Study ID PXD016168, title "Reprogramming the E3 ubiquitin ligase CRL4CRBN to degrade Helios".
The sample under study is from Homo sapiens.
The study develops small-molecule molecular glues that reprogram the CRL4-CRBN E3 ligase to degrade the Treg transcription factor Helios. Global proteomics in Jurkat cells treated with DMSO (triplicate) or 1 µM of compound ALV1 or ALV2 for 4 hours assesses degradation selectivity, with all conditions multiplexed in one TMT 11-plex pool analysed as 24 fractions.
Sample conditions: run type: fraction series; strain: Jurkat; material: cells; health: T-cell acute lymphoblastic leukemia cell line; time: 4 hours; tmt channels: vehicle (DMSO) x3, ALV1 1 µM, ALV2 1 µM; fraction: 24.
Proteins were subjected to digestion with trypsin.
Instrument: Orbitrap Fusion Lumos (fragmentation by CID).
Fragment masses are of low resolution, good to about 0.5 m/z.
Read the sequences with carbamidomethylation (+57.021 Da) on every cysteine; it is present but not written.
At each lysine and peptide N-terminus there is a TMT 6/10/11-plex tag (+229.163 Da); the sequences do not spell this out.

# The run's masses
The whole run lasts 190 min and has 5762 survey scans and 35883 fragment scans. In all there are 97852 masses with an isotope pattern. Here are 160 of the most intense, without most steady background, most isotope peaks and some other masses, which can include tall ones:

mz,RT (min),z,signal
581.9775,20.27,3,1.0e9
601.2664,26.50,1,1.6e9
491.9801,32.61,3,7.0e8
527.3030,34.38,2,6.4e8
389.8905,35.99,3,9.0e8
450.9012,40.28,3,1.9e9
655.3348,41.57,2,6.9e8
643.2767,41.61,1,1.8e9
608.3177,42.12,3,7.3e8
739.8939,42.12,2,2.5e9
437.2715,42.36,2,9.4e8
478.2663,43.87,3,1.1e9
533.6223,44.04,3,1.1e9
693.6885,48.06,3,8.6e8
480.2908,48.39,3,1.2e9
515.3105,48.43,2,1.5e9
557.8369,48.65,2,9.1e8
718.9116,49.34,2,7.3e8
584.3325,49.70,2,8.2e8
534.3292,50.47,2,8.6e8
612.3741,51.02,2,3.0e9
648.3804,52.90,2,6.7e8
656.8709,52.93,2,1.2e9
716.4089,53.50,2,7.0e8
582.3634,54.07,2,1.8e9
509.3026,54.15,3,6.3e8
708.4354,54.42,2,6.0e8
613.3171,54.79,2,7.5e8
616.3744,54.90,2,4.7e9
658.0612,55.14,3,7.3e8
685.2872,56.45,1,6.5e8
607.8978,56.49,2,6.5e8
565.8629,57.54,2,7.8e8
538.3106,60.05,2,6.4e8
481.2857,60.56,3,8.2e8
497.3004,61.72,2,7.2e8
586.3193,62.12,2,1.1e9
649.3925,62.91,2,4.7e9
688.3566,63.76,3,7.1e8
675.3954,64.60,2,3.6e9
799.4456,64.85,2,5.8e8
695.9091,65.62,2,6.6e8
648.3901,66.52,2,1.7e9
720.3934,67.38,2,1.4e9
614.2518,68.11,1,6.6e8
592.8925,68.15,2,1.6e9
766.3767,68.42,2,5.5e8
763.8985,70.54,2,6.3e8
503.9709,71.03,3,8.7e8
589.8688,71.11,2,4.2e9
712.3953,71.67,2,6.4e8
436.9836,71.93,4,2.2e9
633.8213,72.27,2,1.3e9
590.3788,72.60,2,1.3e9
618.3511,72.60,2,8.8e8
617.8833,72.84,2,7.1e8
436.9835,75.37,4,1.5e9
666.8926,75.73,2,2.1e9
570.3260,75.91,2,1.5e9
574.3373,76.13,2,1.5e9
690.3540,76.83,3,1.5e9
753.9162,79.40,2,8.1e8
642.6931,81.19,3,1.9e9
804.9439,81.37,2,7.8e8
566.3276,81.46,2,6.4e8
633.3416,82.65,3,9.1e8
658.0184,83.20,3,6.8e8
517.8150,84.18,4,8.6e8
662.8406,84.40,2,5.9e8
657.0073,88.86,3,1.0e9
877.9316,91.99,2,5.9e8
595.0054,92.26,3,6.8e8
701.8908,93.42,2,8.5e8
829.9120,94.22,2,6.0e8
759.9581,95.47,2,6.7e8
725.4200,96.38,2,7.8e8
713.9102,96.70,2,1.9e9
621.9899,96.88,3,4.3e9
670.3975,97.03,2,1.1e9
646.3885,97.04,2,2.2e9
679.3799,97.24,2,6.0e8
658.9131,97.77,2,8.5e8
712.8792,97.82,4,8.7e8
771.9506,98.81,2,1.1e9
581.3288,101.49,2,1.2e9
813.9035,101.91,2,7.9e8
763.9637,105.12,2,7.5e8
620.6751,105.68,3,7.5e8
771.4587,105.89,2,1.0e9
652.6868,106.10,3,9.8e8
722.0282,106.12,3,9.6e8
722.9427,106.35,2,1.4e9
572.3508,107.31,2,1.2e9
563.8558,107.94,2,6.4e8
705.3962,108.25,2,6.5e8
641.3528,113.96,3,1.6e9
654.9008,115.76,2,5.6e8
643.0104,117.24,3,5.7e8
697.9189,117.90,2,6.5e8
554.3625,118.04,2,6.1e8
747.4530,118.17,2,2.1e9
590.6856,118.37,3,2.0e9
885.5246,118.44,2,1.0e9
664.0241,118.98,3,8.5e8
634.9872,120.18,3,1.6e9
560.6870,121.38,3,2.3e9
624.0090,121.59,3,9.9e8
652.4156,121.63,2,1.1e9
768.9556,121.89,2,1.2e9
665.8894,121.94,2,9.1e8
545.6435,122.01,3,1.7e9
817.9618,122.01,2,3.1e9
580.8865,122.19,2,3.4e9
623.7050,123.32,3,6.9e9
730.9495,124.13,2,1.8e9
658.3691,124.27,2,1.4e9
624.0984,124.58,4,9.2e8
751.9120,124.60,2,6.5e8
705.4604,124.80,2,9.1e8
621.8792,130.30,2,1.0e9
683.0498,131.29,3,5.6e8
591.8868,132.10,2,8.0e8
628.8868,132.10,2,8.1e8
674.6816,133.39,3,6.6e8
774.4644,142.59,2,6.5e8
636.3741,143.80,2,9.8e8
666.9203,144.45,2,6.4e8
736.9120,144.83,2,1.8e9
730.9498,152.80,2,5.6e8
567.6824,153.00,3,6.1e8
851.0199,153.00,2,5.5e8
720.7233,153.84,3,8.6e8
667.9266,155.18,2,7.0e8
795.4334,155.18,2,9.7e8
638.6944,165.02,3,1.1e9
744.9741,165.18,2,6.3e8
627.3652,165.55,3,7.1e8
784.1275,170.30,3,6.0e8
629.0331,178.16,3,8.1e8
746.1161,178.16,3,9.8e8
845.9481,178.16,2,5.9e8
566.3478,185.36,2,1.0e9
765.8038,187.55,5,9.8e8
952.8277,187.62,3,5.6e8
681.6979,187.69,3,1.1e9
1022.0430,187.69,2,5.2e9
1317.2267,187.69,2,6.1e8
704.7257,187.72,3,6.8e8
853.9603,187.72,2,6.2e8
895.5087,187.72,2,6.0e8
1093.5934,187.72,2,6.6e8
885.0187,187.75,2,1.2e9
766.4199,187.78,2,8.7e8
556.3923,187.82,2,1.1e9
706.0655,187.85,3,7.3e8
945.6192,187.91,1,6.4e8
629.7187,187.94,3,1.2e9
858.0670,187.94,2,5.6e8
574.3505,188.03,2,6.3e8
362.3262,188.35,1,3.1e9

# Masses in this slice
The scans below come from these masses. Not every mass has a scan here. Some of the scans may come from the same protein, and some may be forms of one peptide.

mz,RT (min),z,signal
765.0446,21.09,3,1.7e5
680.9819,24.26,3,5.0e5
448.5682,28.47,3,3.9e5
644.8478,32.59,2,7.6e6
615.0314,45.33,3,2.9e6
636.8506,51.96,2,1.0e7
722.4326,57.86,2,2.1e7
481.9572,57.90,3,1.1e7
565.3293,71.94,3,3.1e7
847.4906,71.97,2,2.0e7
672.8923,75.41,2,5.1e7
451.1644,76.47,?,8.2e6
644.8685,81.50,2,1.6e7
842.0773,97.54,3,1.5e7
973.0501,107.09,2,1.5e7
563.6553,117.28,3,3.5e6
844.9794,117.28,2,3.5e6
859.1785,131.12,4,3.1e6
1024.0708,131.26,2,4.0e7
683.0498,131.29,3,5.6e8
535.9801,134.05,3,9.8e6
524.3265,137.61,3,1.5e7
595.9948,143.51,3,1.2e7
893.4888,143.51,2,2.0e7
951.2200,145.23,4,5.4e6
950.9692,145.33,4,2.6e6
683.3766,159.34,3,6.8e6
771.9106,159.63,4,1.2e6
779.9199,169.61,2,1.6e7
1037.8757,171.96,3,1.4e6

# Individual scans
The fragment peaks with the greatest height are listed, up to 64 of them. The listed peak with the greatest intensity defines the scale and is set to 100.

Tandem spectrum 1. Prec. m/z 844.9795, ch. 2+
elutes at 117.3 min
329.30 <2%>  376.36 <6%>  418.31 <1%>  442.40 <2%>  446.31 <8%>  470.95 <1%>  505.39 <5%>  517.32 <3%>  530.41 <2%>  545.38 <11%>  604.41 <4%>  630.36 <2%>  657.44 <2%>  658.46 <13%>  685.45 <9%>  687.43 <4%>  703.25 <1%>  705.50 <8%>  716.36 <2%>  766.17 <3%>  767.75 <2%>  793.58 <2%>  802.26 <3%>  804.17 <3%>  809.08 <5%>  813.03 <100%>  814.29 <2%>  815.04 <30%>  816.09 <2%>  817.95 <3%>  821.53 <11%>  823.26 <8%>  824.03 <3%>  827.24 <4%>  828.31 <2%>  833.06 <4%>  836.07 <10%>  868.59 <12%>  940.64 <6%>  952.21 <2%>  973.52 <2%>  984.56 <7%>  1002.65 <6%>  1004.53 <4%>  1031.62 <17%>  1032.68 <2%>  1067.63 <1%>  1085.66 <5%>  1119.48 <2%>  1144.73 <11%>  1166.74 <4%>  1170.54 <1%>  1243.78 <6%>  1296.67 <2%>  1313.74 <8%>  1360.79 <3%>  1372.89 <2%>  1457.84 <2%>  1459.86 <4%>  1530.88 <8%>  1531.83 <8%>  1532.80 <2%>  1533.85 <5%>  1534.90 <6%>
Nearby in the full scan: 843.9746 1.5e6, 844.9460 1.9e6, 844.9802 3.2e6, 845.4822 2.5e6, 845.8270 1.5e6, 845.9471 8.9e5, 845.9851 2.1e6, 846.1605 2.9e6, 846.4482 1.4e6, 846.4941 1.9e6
Best hit: SEVLYYTVEK
Assignment confidence: 0.99
Peak identities: 376.36 [y1], 505.39 [y2], 604.41 [y3], 705.50 [y4], 868.59 [y5], 1031.62 [y6], 1144.73 [y7], 1243.78 [y8], 446.31 [b2], 545.38 [b3], 658.46 [b4], 821.53 [b5], 984.56 [b6], 1085.66 [b7], 1313.74 [b9], 1067.63 [b7-H2O], 1166.74 [b8-H2O], 1296.67 [b9-NH3], 418.31 [a2], 517.32 [a3], 836.07 [precursor-H2O²⁺], 1032.68 [y6 isotope]

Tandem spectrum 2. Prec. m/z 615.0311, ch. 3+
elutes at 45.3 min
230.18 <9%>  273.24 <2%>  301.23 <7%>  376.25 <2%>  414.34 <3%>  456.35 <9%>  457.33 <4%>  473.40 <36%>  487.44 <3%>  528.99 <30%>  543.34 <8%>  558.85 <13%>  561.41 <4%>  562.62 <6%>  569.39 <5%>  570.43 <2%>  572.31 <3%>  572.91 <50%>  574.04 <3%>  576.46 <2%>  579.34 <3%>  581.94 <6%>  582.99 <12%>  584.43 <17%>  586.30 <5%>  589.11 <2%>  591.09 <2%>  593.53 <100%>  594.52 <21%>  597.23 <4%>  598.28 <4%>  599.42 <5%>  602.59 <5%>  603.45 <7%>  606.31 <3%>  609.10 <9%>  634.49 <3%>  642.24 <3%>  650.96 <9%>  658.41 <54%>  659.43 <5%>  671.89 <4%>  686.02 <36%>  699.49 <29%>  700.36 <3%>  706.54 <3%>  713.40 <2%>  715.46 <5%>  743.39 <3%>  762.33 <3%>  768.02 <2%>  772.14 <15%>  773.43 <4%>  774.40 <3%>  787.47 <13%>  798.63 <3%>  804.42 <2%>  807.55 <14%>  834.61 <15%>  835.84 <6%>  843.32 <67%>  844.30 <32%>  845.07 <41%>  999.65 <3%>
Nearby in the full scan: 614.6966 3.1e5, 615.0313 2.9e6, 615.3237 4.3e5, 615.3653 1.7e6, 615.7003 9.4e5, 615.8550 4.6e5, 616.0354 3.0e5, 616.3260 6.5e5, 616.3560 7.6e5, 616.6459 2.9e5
Best hit: ALEDEKPEPK
Assignment confidence: 0.99
Peak identities: 376.25 [y1], 473.40 [y2], 699.49 [y4], 528.99 [y5²⁺], 593.53 [y6²⁺], 650.96 [y7²⁺], 715.46 [y8²⁺], 772.14 [y9²⁺], 301.23 [b1], 414.34 [b2], 543.34 [b3], 658.41 [b4], 787.47 [b5], 572.91 [b6²⁺], 686.02 [b8²⁺], 456.35 [y2-NH3], 273.24 [a1], 584.43 [y3-H2O or y6-H2O²⁺], 609.10 [precursor-H2O³⁺], 457.33 [y2-NH3 isotope], 659.43 [b4 isotope], 700.36 [y4 isotope]

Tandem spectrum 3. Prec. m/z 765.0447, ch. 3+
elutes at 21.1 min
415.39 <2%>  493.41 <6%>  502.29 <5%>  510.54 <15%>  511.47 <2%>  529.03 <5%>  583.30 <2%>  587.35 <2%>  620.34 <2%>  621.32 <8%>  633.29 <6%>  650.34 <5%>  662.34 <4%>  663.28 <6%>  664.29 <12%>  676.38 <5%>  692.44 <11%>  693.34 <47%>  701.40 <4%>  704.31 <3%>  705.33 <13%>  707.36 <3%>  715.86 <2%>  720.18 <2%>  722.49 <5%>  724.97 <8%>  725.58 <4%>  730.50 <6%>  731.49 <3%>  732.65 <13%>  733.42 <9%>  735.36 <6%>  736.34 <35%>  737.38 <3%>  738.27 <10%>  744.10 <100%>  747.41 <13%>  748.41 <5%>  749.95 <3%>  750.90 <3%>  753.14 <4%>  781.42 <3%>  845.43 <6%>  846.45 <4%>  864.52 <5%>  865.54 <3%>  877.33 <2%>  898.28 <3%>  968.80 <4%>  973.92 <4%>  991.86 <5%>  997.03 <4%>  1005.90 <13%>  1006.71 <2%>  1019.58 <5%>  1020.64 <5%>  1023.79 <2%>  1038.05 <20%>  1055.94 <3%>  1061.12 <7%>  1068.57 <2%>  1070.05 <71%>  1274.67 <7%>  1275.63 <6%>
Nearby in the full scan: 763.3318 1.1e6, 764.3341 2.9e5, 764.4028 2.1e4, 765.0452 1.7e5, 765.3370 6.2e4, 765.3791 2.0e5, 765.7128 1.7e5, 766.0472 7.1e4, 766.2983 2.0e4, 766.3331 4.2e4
Best hit: QGPAM[Oxidation]DGTAAEPRPGAGSLQH
Assignment confidence: 0.65
Close rivals: anything else, probability 0.35
Peak identities: 1019.58 [y10], 510.54 [y10²⁺], 724.97 [y15²⁺], 415.39 [b2], 583.30 [b4], 730.50 [b5], 845.43 [b6], 1274.67 [b11], 1005.90 [b19²⁺], 731.49 [b5 isotope], 1275.63 [b11 isotope]

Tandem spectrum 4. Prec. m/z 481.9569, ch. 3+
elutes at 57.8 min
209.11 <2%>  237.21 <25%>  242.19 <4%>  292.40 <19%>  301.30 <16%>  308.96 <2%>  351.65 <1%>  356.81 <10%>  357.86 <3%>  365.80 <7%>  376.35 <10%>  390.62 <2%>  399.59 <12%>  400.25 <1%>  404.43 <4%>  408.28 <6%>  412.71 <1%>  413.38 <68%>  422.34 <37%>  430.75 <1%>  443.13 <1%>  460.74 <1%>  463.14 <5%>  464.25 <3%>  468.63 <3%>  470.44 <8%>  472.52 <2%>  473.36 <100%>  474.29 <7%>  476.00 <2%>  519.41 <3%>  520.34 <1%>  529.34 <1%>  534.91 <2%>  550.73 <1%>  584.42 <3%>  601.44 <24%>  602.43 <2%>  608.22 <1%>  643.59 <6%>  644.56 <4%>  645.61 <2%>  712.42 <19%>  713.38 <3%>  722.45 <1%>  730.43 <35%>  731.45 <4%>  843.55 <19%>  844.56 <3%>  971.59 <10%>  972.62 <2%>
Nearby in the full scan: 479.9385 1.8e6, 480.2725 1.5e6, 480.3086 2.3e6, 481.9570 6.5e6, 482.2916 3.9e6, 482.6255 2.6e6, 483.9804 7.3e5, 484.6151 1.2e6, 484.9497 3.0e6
Best hit: ALDNSLQPK
Assignment confidence: 0.90
Peak identities: 376.35 [y1], 473.36 [y2], 237.21 [y2²⁺], 601.44 [y3], 301.30 [b1], 529.34 [b3], 730.43 [b5], 365.80 [b5²⁺], 843.55 [b6], 422.34 [b6²⁺], 971.59 [b7], 584.42 [y3-NH3], 712.42 [b5-H2O], 356.81 [b5-H2O²⁺], 413.38 [b6-H2O²⁺], 476.00 [precursor-H2O³⁺], 474.29 [y2 isotope], 602.43 [y3 isotope], 731.45 [b5 isotope], 844.56 [b6 isotope], 972.62 [b7 isotope]

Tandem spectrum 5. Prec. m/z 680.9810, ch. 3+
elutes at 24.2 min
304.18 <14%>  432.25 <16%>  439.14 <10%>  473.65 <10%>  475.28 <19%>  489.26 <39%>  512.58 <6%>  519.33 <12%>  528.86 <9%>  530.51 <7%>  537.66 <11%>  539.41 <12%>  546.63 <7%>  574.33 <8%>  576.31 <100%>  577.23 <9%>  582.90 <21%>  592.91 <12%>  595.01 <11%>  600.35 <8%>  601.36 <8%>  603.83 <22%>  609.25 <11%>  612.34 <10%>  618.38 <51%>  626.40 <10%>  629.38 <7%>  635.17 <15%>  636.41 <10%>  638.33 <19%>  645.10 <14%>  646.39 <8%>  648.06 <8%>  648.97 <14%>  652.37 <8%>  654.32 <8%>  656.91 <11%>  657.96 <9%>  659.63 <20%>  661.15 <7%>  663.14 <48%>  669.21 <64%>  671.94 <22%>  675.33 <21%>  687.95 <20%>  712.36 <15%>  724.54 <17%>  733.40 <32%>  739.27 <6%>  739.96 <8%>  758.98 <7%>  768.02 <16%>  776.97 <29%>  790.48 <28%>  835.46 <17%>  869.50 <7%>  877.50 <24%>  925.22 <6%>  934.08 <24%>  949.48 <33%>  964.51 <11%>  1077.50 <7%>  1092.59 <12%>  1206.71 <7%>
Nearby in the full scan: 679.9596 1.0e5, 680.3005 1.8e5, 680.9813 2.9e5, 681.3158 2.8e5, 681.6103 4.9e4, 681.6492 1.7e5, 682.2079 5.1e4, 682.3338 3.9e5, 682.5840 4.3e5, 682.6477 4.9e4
Best hit: MASVN[Deamidated]GSSQNCVSGQER
Assignment confidence: 0.98
Peak identities: 304.18 [y2], 489.26 [y4], 576.31 [y5], 675.33 [y6], 835.46 [y7], 949.48 [y8], 475.28 [y8²⁺], 1077.50 [y9], 539.41 [y9²⁺], 582.90 [y10²⁺], 626.40 [y11²⁺], 712.36 [y13²⁺], 519.33 [b3], 618.38 [b4], 790.48 [b6], 877.50 [b7], 964.51 [b8], 1092.59 [b9], 1206.71 [b10], 603.83 [b10²⁺], 776.97 [b13²⁺], 869.50 [b15²⁺], 934.08 [b16²⁺], 600.35 [b4-H2O], 595.01 [b10-H2O²⁺], 724.54 [b12-H2O²⁺], 768.02 [b13-H2O²⁺], 432.25 [y3 or b2], 733.40 [b5 or b12²⁺], 577.23 [y5 isotope]

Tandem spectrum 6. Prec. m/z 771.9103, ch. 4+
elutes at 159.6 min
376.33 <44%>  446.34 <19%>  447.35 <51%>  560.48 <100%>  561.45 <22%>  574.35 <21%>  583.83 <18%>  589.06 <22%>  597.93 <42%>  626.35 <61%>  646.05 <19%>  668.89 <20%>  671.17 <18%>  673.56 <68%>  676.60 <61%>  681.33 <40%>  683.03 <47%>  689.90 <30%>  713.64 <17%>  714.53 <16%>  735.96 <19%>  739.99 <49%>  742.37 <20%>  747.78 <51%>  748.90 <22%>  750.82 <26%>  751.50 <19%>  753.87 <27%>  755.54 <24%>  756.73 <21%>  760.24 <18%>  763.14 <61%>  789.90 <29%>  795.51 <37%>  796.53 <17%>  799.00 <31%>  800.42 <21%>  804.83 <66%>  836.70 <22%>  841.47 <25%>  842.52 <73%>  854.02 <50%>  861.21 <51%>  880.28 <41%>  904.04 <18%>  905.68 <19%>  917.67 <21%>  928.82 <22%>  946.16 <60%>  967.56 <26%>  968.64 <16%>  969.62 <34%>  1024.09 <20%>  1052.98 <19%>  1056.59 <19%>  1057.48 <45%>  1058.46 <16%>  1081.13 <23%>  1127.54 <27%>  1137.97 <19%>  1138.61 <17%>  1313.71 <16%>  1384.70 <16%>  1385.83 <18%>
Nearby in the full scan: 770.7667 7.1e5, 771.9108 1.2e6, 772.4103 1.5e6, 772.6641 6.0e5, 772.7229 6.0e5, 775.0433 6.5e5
Best hit: GDFYESEHGINIDLNINNHLIAK
Assignment confidence: 0.99
Peak identities: 376.33 [y1], 447.35 [y2], 560.48 [y3], 673.56 [y4], 747.78 [y11²⁺], 861.21 [y13²⁺], 917.67 [y14²⁺], 946.16 [y15²⁺], 841.47 [b5], 1057.48 [b7], 597.93 [b8²⁺], 626.35 [b9²⁺], 683.03 [b10²⁺], 739.99 [b11²⁺], 854.02 [b13²⁺], 967.56 [b15²⁺], 1024.09 [b16²⁺], 1081.13 [b17²⁺], 1137.97 [b18²⁺], 804.83 [b19³⁺], 842.52 [b20³⁺], 880.28 [b21³⁺], 904.04 [b22³⁺], 561.45 [y3 isotope], 1058.46 [b7 isotope]

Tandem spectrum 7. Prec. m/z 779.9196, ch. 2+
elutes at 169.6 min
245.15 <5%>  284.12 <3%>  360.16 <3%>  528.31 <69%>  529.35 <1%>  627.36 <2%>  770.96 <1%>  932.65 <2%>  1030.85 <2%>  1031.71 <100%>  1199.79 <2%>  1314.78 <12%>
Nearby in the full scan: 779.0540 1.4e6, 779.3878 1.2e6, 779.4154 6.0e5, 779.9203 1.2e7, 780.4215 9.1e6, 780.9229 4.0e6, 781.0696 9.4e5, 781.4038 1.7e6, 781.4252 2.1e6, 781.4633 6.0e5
Best hit: LFQSNLVPADPE
Assignment confidence: 0.90
Peak identities: 245.15 [y2], 360.16 [y3], 528.31 [y5], 627.36 [y6], 932.65 [b6], 1031.71 [b7], 1199.79 [b9], 1314.78 [b10], 529.35 [y5 isotope]

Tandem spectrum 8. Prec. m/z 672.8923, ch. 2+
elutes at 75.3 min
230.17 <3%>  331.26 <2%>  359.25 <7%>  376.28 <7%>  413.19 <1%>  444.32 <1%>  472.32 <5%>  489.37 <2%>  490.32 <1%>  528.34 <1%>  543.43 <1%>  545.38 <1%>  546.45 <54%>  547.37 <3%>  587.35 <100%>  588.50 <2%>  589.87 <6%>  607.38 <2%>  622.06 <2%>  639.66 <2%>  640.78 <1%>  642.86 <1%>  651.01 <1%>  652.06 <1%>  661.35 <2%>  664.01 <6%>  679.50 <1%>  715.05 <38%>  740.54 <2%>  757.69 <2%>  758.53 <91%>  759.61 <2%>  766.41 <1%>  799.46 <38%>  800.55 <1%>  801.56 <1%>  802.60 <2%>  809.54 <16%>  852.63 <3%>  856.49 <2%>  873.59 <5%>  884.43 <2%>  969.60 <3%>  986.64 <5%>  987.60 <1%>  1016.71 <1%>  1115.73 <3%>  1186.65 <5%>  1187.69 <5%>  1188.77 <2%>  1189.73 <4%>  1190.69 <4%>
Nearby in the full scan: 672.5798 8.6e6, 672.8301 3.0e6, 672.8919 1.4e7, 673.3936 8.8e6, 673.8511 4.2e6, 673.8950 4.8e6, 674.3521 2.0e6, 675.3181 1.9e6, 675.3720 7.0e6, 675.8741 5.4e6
Best hit: ELDPDGLK
Assignment confidence: 0.99
Peak identities: 376.28 [y1], 489.37 [y2], 546.45 [y3], 661.35 [y4], 758.53 [y5], 873.59 [y6], 986.64 [y7], 472.32 [b2], 587.35 [b3], 799.46 [b5], 664.01 [precursor-H2O²⁺], 547.37 [y3 isotope], 588.50 [b3 isotope], 759.61 [y5 isotope], 800.55 [b5 isotope], 987.60 [y7 isotope]

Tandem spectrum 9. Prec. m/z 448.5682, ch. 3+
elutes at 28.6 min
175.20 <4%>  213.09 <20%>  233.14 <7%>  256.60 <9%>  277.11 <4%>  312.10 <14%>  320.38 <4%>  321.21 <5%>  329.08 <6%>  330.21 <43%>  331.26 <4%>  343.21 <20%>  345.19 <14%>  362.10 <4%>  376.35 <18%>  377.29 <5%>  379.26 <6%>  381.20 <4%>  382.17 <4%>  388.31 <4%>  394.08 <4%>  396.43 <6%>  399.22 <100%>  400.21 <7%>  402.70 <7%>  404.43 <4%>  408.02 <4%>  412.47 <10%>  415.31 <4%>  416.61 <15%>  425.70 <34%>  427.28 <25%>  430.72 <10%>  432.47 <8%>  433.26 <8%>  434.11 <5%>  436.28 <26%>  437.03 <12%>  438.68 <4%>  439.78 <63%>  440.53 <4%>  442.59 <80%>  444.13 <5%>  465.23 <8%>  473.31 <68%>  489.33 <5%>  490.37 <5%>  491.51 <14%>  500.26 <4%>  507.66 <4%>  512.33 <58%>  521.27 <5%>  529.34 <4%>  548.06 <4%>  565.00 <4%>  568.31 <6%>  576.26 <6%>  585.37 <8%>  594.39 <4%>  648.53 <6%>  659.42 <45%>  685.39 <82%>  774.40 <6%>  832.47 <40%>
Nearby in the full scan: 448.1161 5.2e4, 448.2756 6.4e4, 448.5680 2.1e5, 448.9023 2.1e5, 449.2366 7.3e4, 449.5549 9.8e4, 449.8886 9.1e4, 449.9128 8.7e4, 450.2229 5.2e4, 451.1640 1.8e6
Best hit: DQPDFISHR
Assignment confidence: 0.99
Peak identities: 175.20 [y1], 312.10 [y2], 399.22 [y3], 512.33 [y4], 256.60 [y4²⁺], 659.42 [y5], 330.21 [y5²⁺], 774.40 [y6], 436.28 [y7²⁺], 500.26 [y8²⁺], 345.19 [b1], 685.39 [b4], 343.21 [b4²⁺], 832.47 [b5], 416.61 [b5²⁺], 585.37 [b8²⁺], 381.20 [y3-H2O], 427.28 [y7-H2O²⁺], 491.51 [y8-H2O²⁺], 473.31 [b2 or b6²⁺], 442.59 [precursor-H2O³⁺], 400.21 [y3 isotope]

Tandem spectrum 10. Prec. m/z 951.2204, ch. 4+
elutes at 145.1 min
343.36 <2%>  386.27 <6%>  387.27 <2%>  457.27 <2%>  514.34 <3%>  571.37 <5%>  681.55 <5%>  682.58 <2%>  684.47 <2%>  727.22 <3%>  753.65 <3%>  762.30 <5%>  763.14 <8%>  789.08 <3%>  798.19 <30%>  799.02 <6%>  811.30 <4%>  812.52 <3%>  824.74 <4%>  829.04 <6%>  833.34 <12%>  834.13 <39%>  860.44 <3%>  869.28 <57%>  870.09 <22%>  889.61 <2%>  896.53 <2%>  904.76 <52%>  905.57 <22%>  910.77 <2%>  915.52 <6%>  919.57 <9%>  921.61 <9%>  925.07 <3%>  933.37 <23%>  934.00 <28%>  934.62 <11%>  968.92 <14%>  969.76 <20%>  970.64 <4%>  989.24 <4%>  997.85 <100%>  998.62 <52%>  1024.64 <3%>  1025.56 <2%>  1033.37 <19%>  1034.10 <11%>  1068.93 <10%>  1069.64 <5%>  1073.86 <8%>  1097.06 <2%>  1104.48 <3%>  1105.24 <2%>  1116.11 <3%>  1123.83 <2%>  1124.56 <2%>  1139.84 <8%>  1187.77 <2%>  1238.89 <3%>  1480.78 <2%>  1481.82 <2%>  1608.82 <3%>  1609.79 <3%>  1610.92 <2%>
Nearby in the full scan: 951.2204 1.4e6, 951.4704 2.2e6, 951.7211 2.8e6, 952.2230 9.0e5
Best hit: IGPPSPGDDEEEAAAAAGAPAAAGATGDLASAQLGGAPNR picked at isotope +1
Assignment confidence: 0.90
Peak identities: 386.27 [y3], 457.27 [y4], 514.34 [y5], 571.37 [y6], 684.47 [y7], 968.92 [y22²⁺], 997.85 [y23²⁺], 1033.37 [y24²⁺], 1068.93 [y25²⁺], 1139.84 [y27²⁺], 343.36 [b1], 681.55 [b5], 798.19 [b14²⁺], 833.34 [b15²⁺], 869.28 [b16²⁺], 904.76 [b17²⁺], 1480.78 [y16-H2O], 1608.82 [y18-H2O], 387.27 [y3 isotope], 682.58 [b5 isotope], 1481.82 [y16-H2O isotope]

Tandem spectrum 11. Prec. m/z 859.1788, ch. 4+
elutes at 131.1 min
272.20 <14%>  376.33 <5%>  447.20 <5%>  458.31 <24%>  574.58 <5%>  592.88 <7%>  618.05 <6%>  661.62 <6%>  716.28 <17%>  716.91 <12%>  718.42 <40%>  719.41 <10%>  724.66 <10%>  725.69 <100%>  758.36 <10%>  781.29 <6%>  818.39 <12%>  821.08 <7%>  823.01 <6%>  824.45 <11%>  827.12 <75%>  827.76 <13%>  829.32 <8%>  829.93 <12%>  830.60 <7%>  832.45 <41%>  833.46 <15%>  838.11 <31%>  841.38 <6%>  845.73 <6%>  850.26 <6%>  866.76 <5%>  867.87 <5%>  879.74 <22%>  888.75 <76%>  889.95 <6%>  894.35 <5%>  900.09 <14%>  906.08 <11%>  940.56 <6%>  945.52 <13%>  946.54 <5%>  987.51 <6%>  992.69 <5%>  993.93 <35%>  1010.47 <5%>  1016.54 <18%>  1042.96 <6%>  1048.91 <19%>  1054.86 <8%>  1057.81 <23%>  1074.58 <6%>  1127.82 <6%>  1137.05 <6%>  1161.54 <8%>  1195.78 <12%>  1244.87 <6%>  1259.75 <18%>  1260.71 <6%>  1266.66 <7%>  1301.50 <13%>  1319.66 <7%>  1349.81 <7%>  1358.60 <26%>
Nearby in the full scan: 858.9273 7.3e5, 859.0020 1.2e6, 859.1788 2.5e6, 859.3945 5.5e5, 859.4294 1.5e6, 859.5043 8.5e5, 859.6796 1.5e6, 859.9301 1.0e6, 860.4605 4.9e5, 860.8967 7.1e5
Best hit: GSLSTTSHFSSQPQTPIQGTSELNPFSDPR picked at isotope +1
Assignment confidence: 0.90
Peak identities: 272.20 [y2], 718.42 [y6], 832.45 [y7], 945.52 [y8], 1074.58 [y9], 1161.54 [y10], 1319.66 [y12], 724.66 [y13²⁺], 829.32 [y15²⁺], 992.69 [y18²⁺], 618.05 [b10²⁺], 725.69 [b12²⁺], 838.11 [b14²⁺], 888.75 [b15²⁺], 993.93 [b17²⁺], 1057.81 [b18²⁺], 1301.50 [b23²⁺], 1358.60 [b24²⁺], 758.36 [b6-H2O], 879.74 [b15-H2O²⁺ or y16²⁺], 719.41 [y6 isotope], 833.46 [y7 isotope], 946.54 [y8 isotope]

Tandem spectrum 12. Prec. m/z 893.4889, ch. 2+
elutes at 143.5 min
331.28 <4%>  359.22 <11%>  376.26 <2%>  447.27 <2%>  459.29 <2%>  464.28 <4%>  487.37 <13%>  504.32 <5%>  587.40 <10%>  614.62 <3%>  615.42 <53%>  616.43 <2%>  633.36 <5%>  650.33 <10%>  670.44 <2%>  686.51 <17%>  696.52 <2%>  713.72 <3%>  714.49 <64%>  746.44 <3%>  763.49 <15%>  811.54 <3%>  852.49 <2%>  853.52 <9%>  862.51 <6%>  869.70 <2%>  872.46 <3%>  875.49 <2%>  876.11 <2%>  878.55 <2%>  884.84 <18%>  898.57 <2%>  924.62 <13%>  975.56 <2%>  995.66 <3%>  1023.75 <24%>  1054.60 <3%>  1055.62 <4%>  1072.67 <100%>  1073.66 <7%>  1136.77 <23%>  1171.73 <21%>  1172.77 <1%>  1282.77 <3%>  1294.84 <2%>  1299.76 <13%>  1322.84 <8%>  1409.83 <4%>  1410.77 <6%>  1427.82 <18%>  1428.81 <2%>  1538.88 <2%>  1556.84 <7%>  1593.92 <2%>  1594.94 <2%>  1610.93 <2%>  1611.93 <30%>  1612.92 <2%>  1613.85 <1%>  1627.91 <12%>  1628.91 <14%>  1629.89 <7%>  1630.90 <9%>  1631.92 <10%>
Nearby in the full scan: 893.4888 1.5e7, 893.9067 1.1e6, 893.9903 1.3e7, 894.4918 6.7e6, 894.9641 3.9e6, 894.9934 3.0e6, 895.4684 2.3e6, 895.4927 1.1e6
Best hit: EQQVPLVLWSSDR
Assignment confidence: 0.99
Peak identities: 464.28 [y4], 650.33 [y5], 763.49 [y6], 862.51 [y7], 975.56 [y8], 1072.67 [y9], 1171.73 [y10], 1299.76 [y11], 1427.82 [y12], 487.37 [b2], 615.42 [b3], 714.49 [b4], 811.54 [b5], 924.62 [b6], 1023.75 [b7], 1136.77 [b8], 1322.84 [b9], 1611.93 [b12], 447.27 [y4-NH3], 633.36 [y5-NH3], 746.44 [y6-NH3], 1054.60 [y9-H2O], 1055.62 [y9-NH3], 1282.77 [y11-NH3], 1410.77 [y12-NH3], 1593.92 [b12-H2O], 331.28 [a1], 459.29 [a2], 587.40 [a3], 686.51 [a4], 995.66 [a7], 359.22 [b1 or y3-H2O], 884.84 [precursor-H2O²⁺], 616.43 [b3 isotope], 1073.66 [y9 isotope], 1172.77 [y10 isotope], 1428.81 [y12 isotope], 1612.92 [b12 isotope]

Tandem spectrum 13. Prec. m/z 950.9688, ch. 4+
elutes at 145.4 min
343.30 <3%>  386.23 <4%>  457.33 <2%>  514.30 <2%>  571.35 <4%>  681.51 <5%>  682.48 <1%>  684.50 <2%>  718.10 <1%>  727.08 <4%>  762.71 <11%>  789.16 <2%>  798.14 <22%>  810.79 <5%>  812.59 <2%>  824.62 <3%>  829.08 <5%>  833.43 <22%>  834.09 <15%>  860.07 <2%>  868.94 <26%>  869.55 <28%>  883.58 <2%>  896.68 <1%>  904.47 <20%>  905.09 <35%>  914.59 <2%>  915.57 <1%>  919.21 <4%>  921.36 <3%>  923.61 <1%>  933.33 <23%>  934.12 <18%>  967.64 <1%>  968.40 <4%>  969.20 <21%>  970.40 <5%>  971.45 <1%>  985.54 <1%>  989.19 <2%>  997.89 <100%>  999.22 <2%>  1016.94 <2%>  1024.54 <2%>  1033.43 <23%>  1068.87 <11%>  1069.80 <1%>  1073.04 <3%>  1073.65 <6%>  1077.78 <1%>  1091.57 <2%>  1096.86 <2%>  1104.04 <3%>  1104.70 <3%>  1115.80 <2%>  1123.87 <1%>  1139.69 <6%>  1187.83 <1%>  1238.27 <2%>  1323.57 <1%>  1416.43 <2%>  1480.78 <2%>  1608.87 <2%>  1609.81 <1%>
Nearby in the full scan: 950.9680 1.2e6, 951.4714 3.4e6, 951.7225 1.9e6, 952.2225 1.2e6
Best hit: IGPPSPGDDEEEAAAAAGAPAAAGATGDLASAQLGGAPNR
Assignment confidence: 0.90
Peak identities: 386.23 [y3], 457.33 [y4], 571.35 [y6], 812.59 [y8], 883.58 [y9], 969.20 [y22²⁺], 997.89 [y23²⁺], 1033.43 [y24²⁺], 1068.87 [y25²⁺], 1104.04 [y26²⁺], 1139.69 [y27²⁺], 343.30 [b1], 681.51 [b5], 762.71 [b13²⁺], 798.14 [b14²⁺], 833.43 [b15²⁺], 868.94 [b16²⁺], 904.47 [b17²⁺], 1238.27 [b26²⁺], 1608.87 [y18-H2O], 933.33 [y21²⁺ or b18²⁺], 682.48 [b5 isotope], 1609.81 [y18-H2O isotope]

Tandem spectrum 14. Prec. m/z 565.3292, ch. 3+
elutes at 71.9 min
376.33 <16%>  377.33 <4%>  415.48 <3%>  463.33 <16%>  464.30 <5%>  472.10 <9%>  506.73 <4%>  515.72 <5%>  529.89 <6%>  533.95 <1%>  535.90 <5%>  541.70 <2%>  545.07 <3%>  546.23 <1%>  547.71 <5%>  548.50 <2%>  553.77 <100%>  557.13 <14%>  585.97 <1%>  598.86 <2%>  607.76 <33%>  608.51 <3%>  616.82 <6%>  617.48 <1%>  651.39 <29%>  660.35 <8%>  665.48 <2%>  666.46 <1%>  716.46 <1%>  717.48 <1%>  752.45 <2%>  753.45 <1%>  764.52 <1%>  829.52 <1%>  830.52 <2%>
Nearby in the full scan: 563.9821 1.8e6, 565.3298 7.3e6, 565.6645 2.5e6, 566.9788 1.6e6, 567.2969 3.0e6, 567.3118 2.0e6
Best hit: GQSDVLLSTTSK
Assignment confidence: 0.90
Peak identities: 376.33 [y1], 463.33 [y2], 829.52 [b6], 472.10 [b7²⁺], 557.13 [b9-H2O²⁺], 607.76 [b10-H2O²⁺], 377.33 [y1 isotope], 464.30 [y2 isotope]

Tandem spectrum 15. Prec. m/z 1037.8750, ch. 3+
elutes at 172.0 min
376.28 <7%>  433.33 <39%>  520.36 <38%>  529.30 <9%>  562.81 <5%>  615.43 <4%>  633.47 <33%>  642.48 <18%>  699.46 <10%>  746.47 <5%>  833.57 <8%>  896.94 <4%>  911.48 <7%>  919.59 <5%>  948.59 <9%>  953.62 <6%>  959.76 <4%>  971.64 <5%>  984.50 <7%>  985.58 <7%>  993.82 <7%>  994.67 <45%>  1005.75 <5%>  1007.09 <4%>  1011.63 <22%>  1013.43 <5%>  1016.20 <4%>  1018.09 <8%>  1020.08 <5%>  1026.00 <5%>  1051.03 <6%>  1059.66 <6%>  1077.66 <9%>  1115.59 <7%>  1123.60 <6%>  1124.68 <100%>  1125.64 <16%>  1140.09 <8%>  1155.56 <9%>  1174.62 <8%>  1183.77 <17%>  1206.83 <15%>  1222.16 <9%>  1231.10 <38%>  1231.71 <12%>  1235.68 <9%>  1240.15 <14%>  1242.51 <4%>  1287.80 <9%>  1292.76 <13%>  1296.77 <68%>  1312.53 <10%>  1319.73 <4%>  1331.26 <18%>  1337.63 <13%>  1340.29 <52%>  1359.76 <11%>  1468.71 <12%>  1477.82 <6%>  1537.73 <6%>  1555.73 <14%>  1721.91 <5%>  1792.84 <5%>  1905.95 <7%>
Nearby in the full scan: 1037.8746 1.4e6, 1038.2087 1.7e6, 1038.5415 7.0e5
Best hit: SPDLGPSQLPAGQDEALEEDSLLSGK
Assignment confidence: 0.99
Peak identities: 376.28 [y1], 433.33 [y2], 520.36 [y3], 633.47 [y4], 746.47 [y5], 833.57 [y6], 948.59 [y7], 1077.66 [y8], 1206.83 [y9], 1319.73 [y10], 994.67 [y17²⁺], 1051.03 [y18²⁺], 1235.68 [y22²⁺], 529.30 [b3], 642.48 [b4], 699.46 [b5], 1011.63 [b8], 1124.68 [b9], 1292.76 [b11], 1477.82 [b13], 1721.91 [b15], 1792.84 [b16], 896.94 [b16²⁺], 1905.95 [b17], 953.62 [b17²⁺], 1018.09 [b18²⁺], 1140.09 [b20²⁺], 1183.77 [b21²⁺], 1240.15 [b22²⁺], 1296.77 [b23²⁺], 1340.29 [b24²⁺], 615.43 [y4-H2O], 1059.66 [y8-H2O], 985.58 [y17-H2O²⁺], 1174.62 [b21-H2O²⁺], 1231.10 [b22-H2O²⁺], 1287.80 [b23-H2O²⁺], 1331.26 [b24-H2O²⁺], 1359.76 [b25-H2O²⁺], 1125.64 [b9 isotope]

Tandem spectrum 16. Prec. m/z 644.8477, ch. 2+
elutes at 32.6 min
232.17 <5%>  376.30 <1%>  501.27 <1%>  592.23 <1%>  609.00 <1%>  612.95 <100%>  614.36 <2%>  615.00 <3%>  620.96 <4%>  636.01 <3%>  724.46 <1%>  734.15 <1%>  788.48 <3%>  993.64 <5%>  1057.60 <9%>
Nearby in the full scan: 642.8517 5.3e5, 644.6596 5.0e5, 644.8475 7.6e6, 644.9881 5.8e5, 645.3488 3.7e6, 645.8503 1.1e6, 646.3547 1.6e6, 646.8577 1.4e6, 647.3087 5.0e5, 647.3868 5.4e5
Best hit: GQM[Oxidation]LIGPDGR
Assignment confidence: 0.90
Peak identities: 232.17 [y2], 501.27 [y5], 614.36 [y6], 788.48 [b5], 1057.60 [b8], 636.01 [precursor-H2O²⁺]

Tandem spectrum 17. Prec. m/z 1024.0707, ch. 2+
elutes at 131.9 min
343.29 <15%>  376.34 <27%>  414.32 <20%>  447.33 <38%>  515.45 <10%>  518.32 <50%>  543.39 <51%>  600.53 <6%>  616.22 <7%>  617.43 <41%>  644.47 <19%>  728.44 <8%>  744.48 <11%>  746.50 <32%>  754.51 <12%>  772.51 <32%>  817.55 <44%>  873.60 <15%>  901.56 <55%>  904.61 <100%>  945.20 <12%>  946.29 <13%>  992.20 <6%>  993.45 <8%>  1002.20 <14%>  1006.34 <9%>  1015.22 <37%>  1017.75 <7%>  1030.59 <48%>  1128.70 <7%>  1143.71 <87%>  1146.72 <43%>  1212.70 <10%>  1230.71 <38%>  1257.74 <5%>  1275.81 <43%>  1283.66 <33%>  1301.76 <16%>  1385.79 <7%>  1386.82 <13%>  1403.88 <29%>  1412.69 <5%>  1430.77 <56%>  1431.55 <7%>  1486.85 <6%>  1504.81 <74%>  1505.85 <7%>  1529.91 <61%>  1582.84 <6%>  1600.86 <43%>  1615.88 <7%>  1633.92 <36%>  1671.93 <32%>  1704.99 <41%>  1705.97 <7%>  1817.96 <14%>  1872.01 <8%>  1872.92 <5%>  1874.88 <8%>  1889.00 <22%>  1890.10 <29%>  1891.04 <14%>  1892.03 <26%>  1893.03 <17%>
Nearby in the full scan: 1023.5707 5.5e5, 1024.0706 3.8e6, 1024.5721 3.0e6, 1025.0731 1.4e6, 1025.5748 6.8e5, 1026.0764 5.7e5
Best hit: LAETQEEISAEVAAK
Assignment confidence: 0.99
Peak identities: 376.34 [y1], 447.33 [y2], 518.32 [y3], 617.43 [y4], 746.50 [y5], 817.55 [y6], 904.61 [y7], 1017.75 [y8], 1146.72 [y9], 1275.81 [y10], 1403.88 [y11], 1504.81 [y12], 1633.92 [y13], 1704.99 [y14], 343.29 [b1], 414.32 [b2], 543.39 [b3], 644.47 [b4], 772.51 [b5], 901.56 [b6], 1030.59 [b7], 1143.71 [b8], 1230.71 [b9], 1301.76 [b10], 1430.77 [b11], 1529.91 [b12], 1600.86 [b13], 1671.93 [b14], 600.53 [y4-NH3], 728.44 [y5-H2O], 1128.70 [y9-H2O], 1257.74 [y10-H2O], 1385.79 [y11-H2O], 1386.82 [y11-NH3], 1486.85 [y12-H2O], 1615.88 [y13-H2O], 754.51 [b5-H2O], 1212.70 [b9-H2O], 1283.66 [b10-H2O], 1412.69 [b11-H2O], 1582.84 [b13-H2O], 515.45 [a3], 744.48 [a5], 873.60 [a6], 1015.22 [precursor-H2O²⁺], 1505.85 [y12 isotope], 1705.97 [y14 isotope]

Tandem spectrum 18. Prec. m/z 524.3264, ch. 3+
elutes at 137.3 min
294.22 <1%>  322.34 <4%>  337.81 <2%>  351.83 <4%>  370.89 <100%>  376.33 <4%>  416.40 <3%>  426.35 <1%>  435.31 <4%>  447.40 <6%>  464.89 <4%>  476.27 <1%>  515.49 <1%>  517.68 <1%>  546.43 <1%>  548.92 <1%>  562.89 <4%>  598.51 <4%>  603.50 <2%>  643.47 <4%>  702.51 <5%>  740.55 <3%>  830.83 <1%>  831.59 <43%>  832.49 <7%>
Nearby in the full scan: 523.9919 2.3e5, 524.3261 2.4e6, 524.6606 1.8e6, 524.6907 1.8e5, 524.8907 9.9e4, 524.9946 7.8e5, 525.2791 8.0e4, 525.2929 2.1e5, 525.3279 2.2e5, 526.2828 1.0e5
Best hit: IM[Oxidation]LVEPPVAK
Assignment confidence: 0.99
Peak identities: 376.33 [y1], 447.40 [y2], 546.43 [y3], 643.47 [y4], 322.34 [y4²⁺], 740.55 [y5], 370.89 [y5²⁺], 435.31 [y6²⁺], 702.51 [b4], 351.83 [b4²⁺], 831.59 [b5], 416.40 [b5²⁺], 464.89 [b6²⁺], 562.89 [b8²⁺], 598.51 [b9²⁺], 832.49 [b5 isotope]

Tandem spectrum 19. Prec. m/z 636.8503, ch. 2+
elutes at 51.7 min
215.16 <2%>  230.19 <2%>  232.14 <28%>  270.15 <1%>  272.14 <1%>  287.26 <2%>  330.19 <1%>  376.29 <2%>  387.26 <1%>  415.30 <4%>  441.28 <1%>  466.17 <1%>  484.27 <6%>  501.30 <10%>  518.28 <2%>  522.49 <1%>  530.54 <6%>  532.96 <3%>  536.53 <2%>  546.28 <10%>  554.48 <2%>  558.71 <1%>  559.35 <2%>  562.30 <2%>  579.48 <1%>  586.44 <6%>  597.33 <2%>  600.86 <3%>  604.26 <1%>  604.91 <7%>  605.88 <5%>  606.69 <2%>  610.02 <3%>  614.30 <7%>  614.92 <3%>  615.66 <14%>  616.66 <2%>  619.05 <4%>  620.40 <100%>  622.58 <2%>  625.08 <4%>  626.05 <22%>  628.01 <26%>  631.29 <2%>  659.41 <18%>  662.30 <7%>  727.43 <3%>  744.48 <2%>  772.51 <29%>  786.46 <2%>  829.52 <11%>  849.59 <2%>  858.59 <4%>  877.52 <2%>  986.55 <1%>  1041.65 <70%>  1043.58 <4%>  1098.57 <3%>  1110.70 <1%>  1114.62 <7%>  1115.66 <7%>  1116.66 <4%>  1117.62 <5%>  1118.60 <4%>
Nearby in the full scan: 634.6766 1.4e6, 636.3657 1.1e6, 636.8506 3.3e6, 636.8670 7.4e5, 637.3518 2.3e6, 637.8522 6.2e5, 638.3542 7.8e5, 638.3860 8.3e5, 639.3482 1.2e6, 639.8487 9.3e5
Against scan 16, the neutral mass is about 15.99 Da lighter. The peaks in common include that scan's y2, y5 and y6. Moved by the same mass: scan 16's b5 to 772.51, b8 to 1041.65.
Best hit: GQMLIGPDGR
Assignment confidence: 0.99
Peak identities: 232.14 [y2], 501.30 [y5], 614.30 [y6], 727.43 [y7], 858.59 [y8], 287.26 [b1], 415.30 [b2], 546.28 [b3], 659.41 [b4], 772.51 [b5], 829.52 [b6], 1041.65 [b8], 1098.57 [b9], 484.27 [y5-NH3], 597.33 [y6-NH3], 744.48 [a5], 628.01 [precursor-H2O²⁺]

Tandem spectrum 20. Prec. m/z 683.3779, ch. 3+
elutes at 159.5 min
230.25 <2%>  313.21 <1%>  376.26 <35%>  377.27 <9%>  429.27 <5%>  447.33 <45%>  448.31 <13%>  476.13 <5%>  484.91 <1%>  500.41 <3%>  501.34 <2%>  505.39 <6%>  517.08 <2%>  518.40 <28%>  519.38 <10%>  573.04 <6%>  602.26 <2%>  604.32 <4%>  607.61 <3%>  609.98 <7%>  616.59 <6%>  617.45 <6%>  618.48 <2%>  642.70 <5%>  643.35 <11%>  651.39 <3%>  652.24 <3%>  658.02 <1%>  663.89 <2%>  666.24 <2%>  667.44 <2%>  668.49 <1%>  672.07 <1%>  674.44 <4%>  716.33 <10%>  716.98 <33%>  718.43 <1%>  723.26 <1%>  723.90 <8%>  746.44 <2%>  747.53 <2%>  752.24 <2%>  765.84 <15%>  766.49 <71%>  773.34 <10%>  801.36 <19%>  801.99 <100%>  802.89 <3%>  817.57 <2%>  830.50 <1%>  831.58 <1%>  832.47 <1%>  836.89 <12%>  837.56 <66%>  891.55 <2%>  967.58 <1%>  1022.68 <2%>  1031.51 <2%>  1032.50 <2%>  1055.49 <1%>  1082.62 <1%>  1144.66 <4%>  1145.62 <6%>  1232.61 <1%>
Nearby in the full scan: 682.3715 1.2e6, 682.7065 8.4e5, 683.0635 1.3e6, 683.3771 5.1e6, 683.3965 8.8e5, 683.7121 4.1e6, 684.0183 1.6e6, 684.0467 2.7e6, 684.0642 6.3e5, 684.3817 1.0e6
Compared with scan 17, the neutral mass is about 0.99 Da heavier. Shared peaks include that scan's y1, y2, y3, y4 and y5.
Best hit: LAETQ[Deamidated]EEISAEVAAK
Assignment confidence: 0.90
Peak identities: 376.26 [y1], 447.33 [y2], 518.40 [y3], 617.45 [y4], 746.44 [y5], 773.34 [b5], 1031.51 [b7], 1144.66 [b8], 573.04 [b8²⁺], 716.33 [b11²⁺], 765.84 [b12²⁺], 801.36 [b13²⁺], 836.89 [b14²⁺], 429.27 [y2-H2O], 377.27 [y1 isotope], 448.31 [y2 isotope], 519.38 [y3 isotope], 618.48 [y4 isotope]

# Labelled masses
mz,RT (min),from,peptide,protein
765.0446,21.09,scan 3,QGPAM[Oxidation]DGTAAEPRPGAGSLQH (uncertain),"PDPK1 (or a close relative), if the peptide is right"
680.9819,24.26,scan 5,MASVN[Deamidated]GSSQNCVSGQER,XPO6
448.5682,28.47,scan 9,DQPDFISHR,DMXL2
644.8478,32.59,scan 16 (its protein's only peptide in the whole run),GQM[Oxidation]LIGPDGR,SIVA1 (rests on one peptide)
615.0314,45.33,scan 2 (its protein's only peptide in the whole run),ALEDEKPEPK,CEP78 (rests on one peptide)
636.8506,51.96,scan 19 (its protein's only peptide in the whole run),GQMLIGPDGR,SIVA1 (rests on one peptide)
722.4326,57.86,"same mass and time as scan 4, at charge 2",ALDNSLQPK,-
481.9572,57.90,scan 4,ALDNSLQPK,-
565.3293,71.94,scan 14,GQSDVLLSTTSK,AFTPH
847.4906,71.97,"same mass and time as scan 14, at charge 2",GQSDVLLSTTSK,AFTPH
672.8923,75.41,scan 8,ELDPDGLK,OS9
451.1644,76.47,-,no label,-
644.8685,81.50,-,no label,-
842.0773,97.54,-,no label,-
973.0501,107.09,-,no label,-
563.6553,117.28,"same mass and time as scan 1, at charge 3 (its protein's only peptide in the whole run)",SEVLYYTVEK,IP6K2 (rests on one peptide)
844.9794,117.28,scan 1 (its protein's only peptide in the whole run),SEVLYYTVEK,IP6K2 (rests on one peptide)
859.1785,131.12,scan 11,GSLSTTSHFSSQPQTPIQGTSELNPFSDPR picked at isotope +1,RUNX3
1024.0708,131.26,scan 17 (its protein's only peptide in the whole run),LAETQEEISAEVAAK,LUC7L2 (rests on one peptide)
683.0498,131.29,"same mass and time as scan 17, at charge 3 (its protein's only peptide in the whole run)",LAETQEEISAEVAAK,LUC7L2 (rests on one peptide)
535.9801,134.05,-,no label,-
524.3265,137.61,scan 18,IM[Oxidation]LVEPPVAK,SON
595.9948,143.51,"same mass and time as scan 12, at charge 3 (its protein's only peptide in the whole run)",EQQVPLVLWSSDR,ATP6AP1 (rests on one peptide)
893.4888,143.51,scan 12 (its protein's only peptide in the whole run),EQQVPLVLWSSDR,ATP6AP1 (rests on one peptide)
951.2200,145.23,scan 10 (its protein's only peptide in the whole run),IGPPSPGDDEEEAAAAAGAPAAAGATGDLASAQLGGAPNR picked at isotope +1,SP3 (rests on one peptide)
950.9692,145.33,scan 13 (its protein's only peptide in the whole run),IGPPSPGDDEEEAAAAAGAPAAAGATGDLASAQLGGAPNR,SP3 (rests on one peptide)
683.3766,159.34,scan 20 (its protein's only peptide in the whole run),LAETQ[Deamidated]EEISAEVAAK,LUC7L2 (rests on one peptide)
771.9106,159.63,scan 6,GDFYESEHGINIDLNINNHLIAK,SON
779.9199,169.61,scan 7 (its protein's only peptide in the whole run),LFQSNLVPADPE,RFXANK (rests on one peptide)
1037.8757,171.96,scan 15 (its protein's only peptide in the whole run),SPDLGPSQLPAGQDEALEEDSLLSGK,RIMBP3 (or a close relative) (rests on one peptide)

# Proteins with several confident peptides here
- Scans 6 and 18: 2 peptides of Protein SON (SON, P18583). These scans cover residues 289-298 and 1521-1543 of its 2426 residues.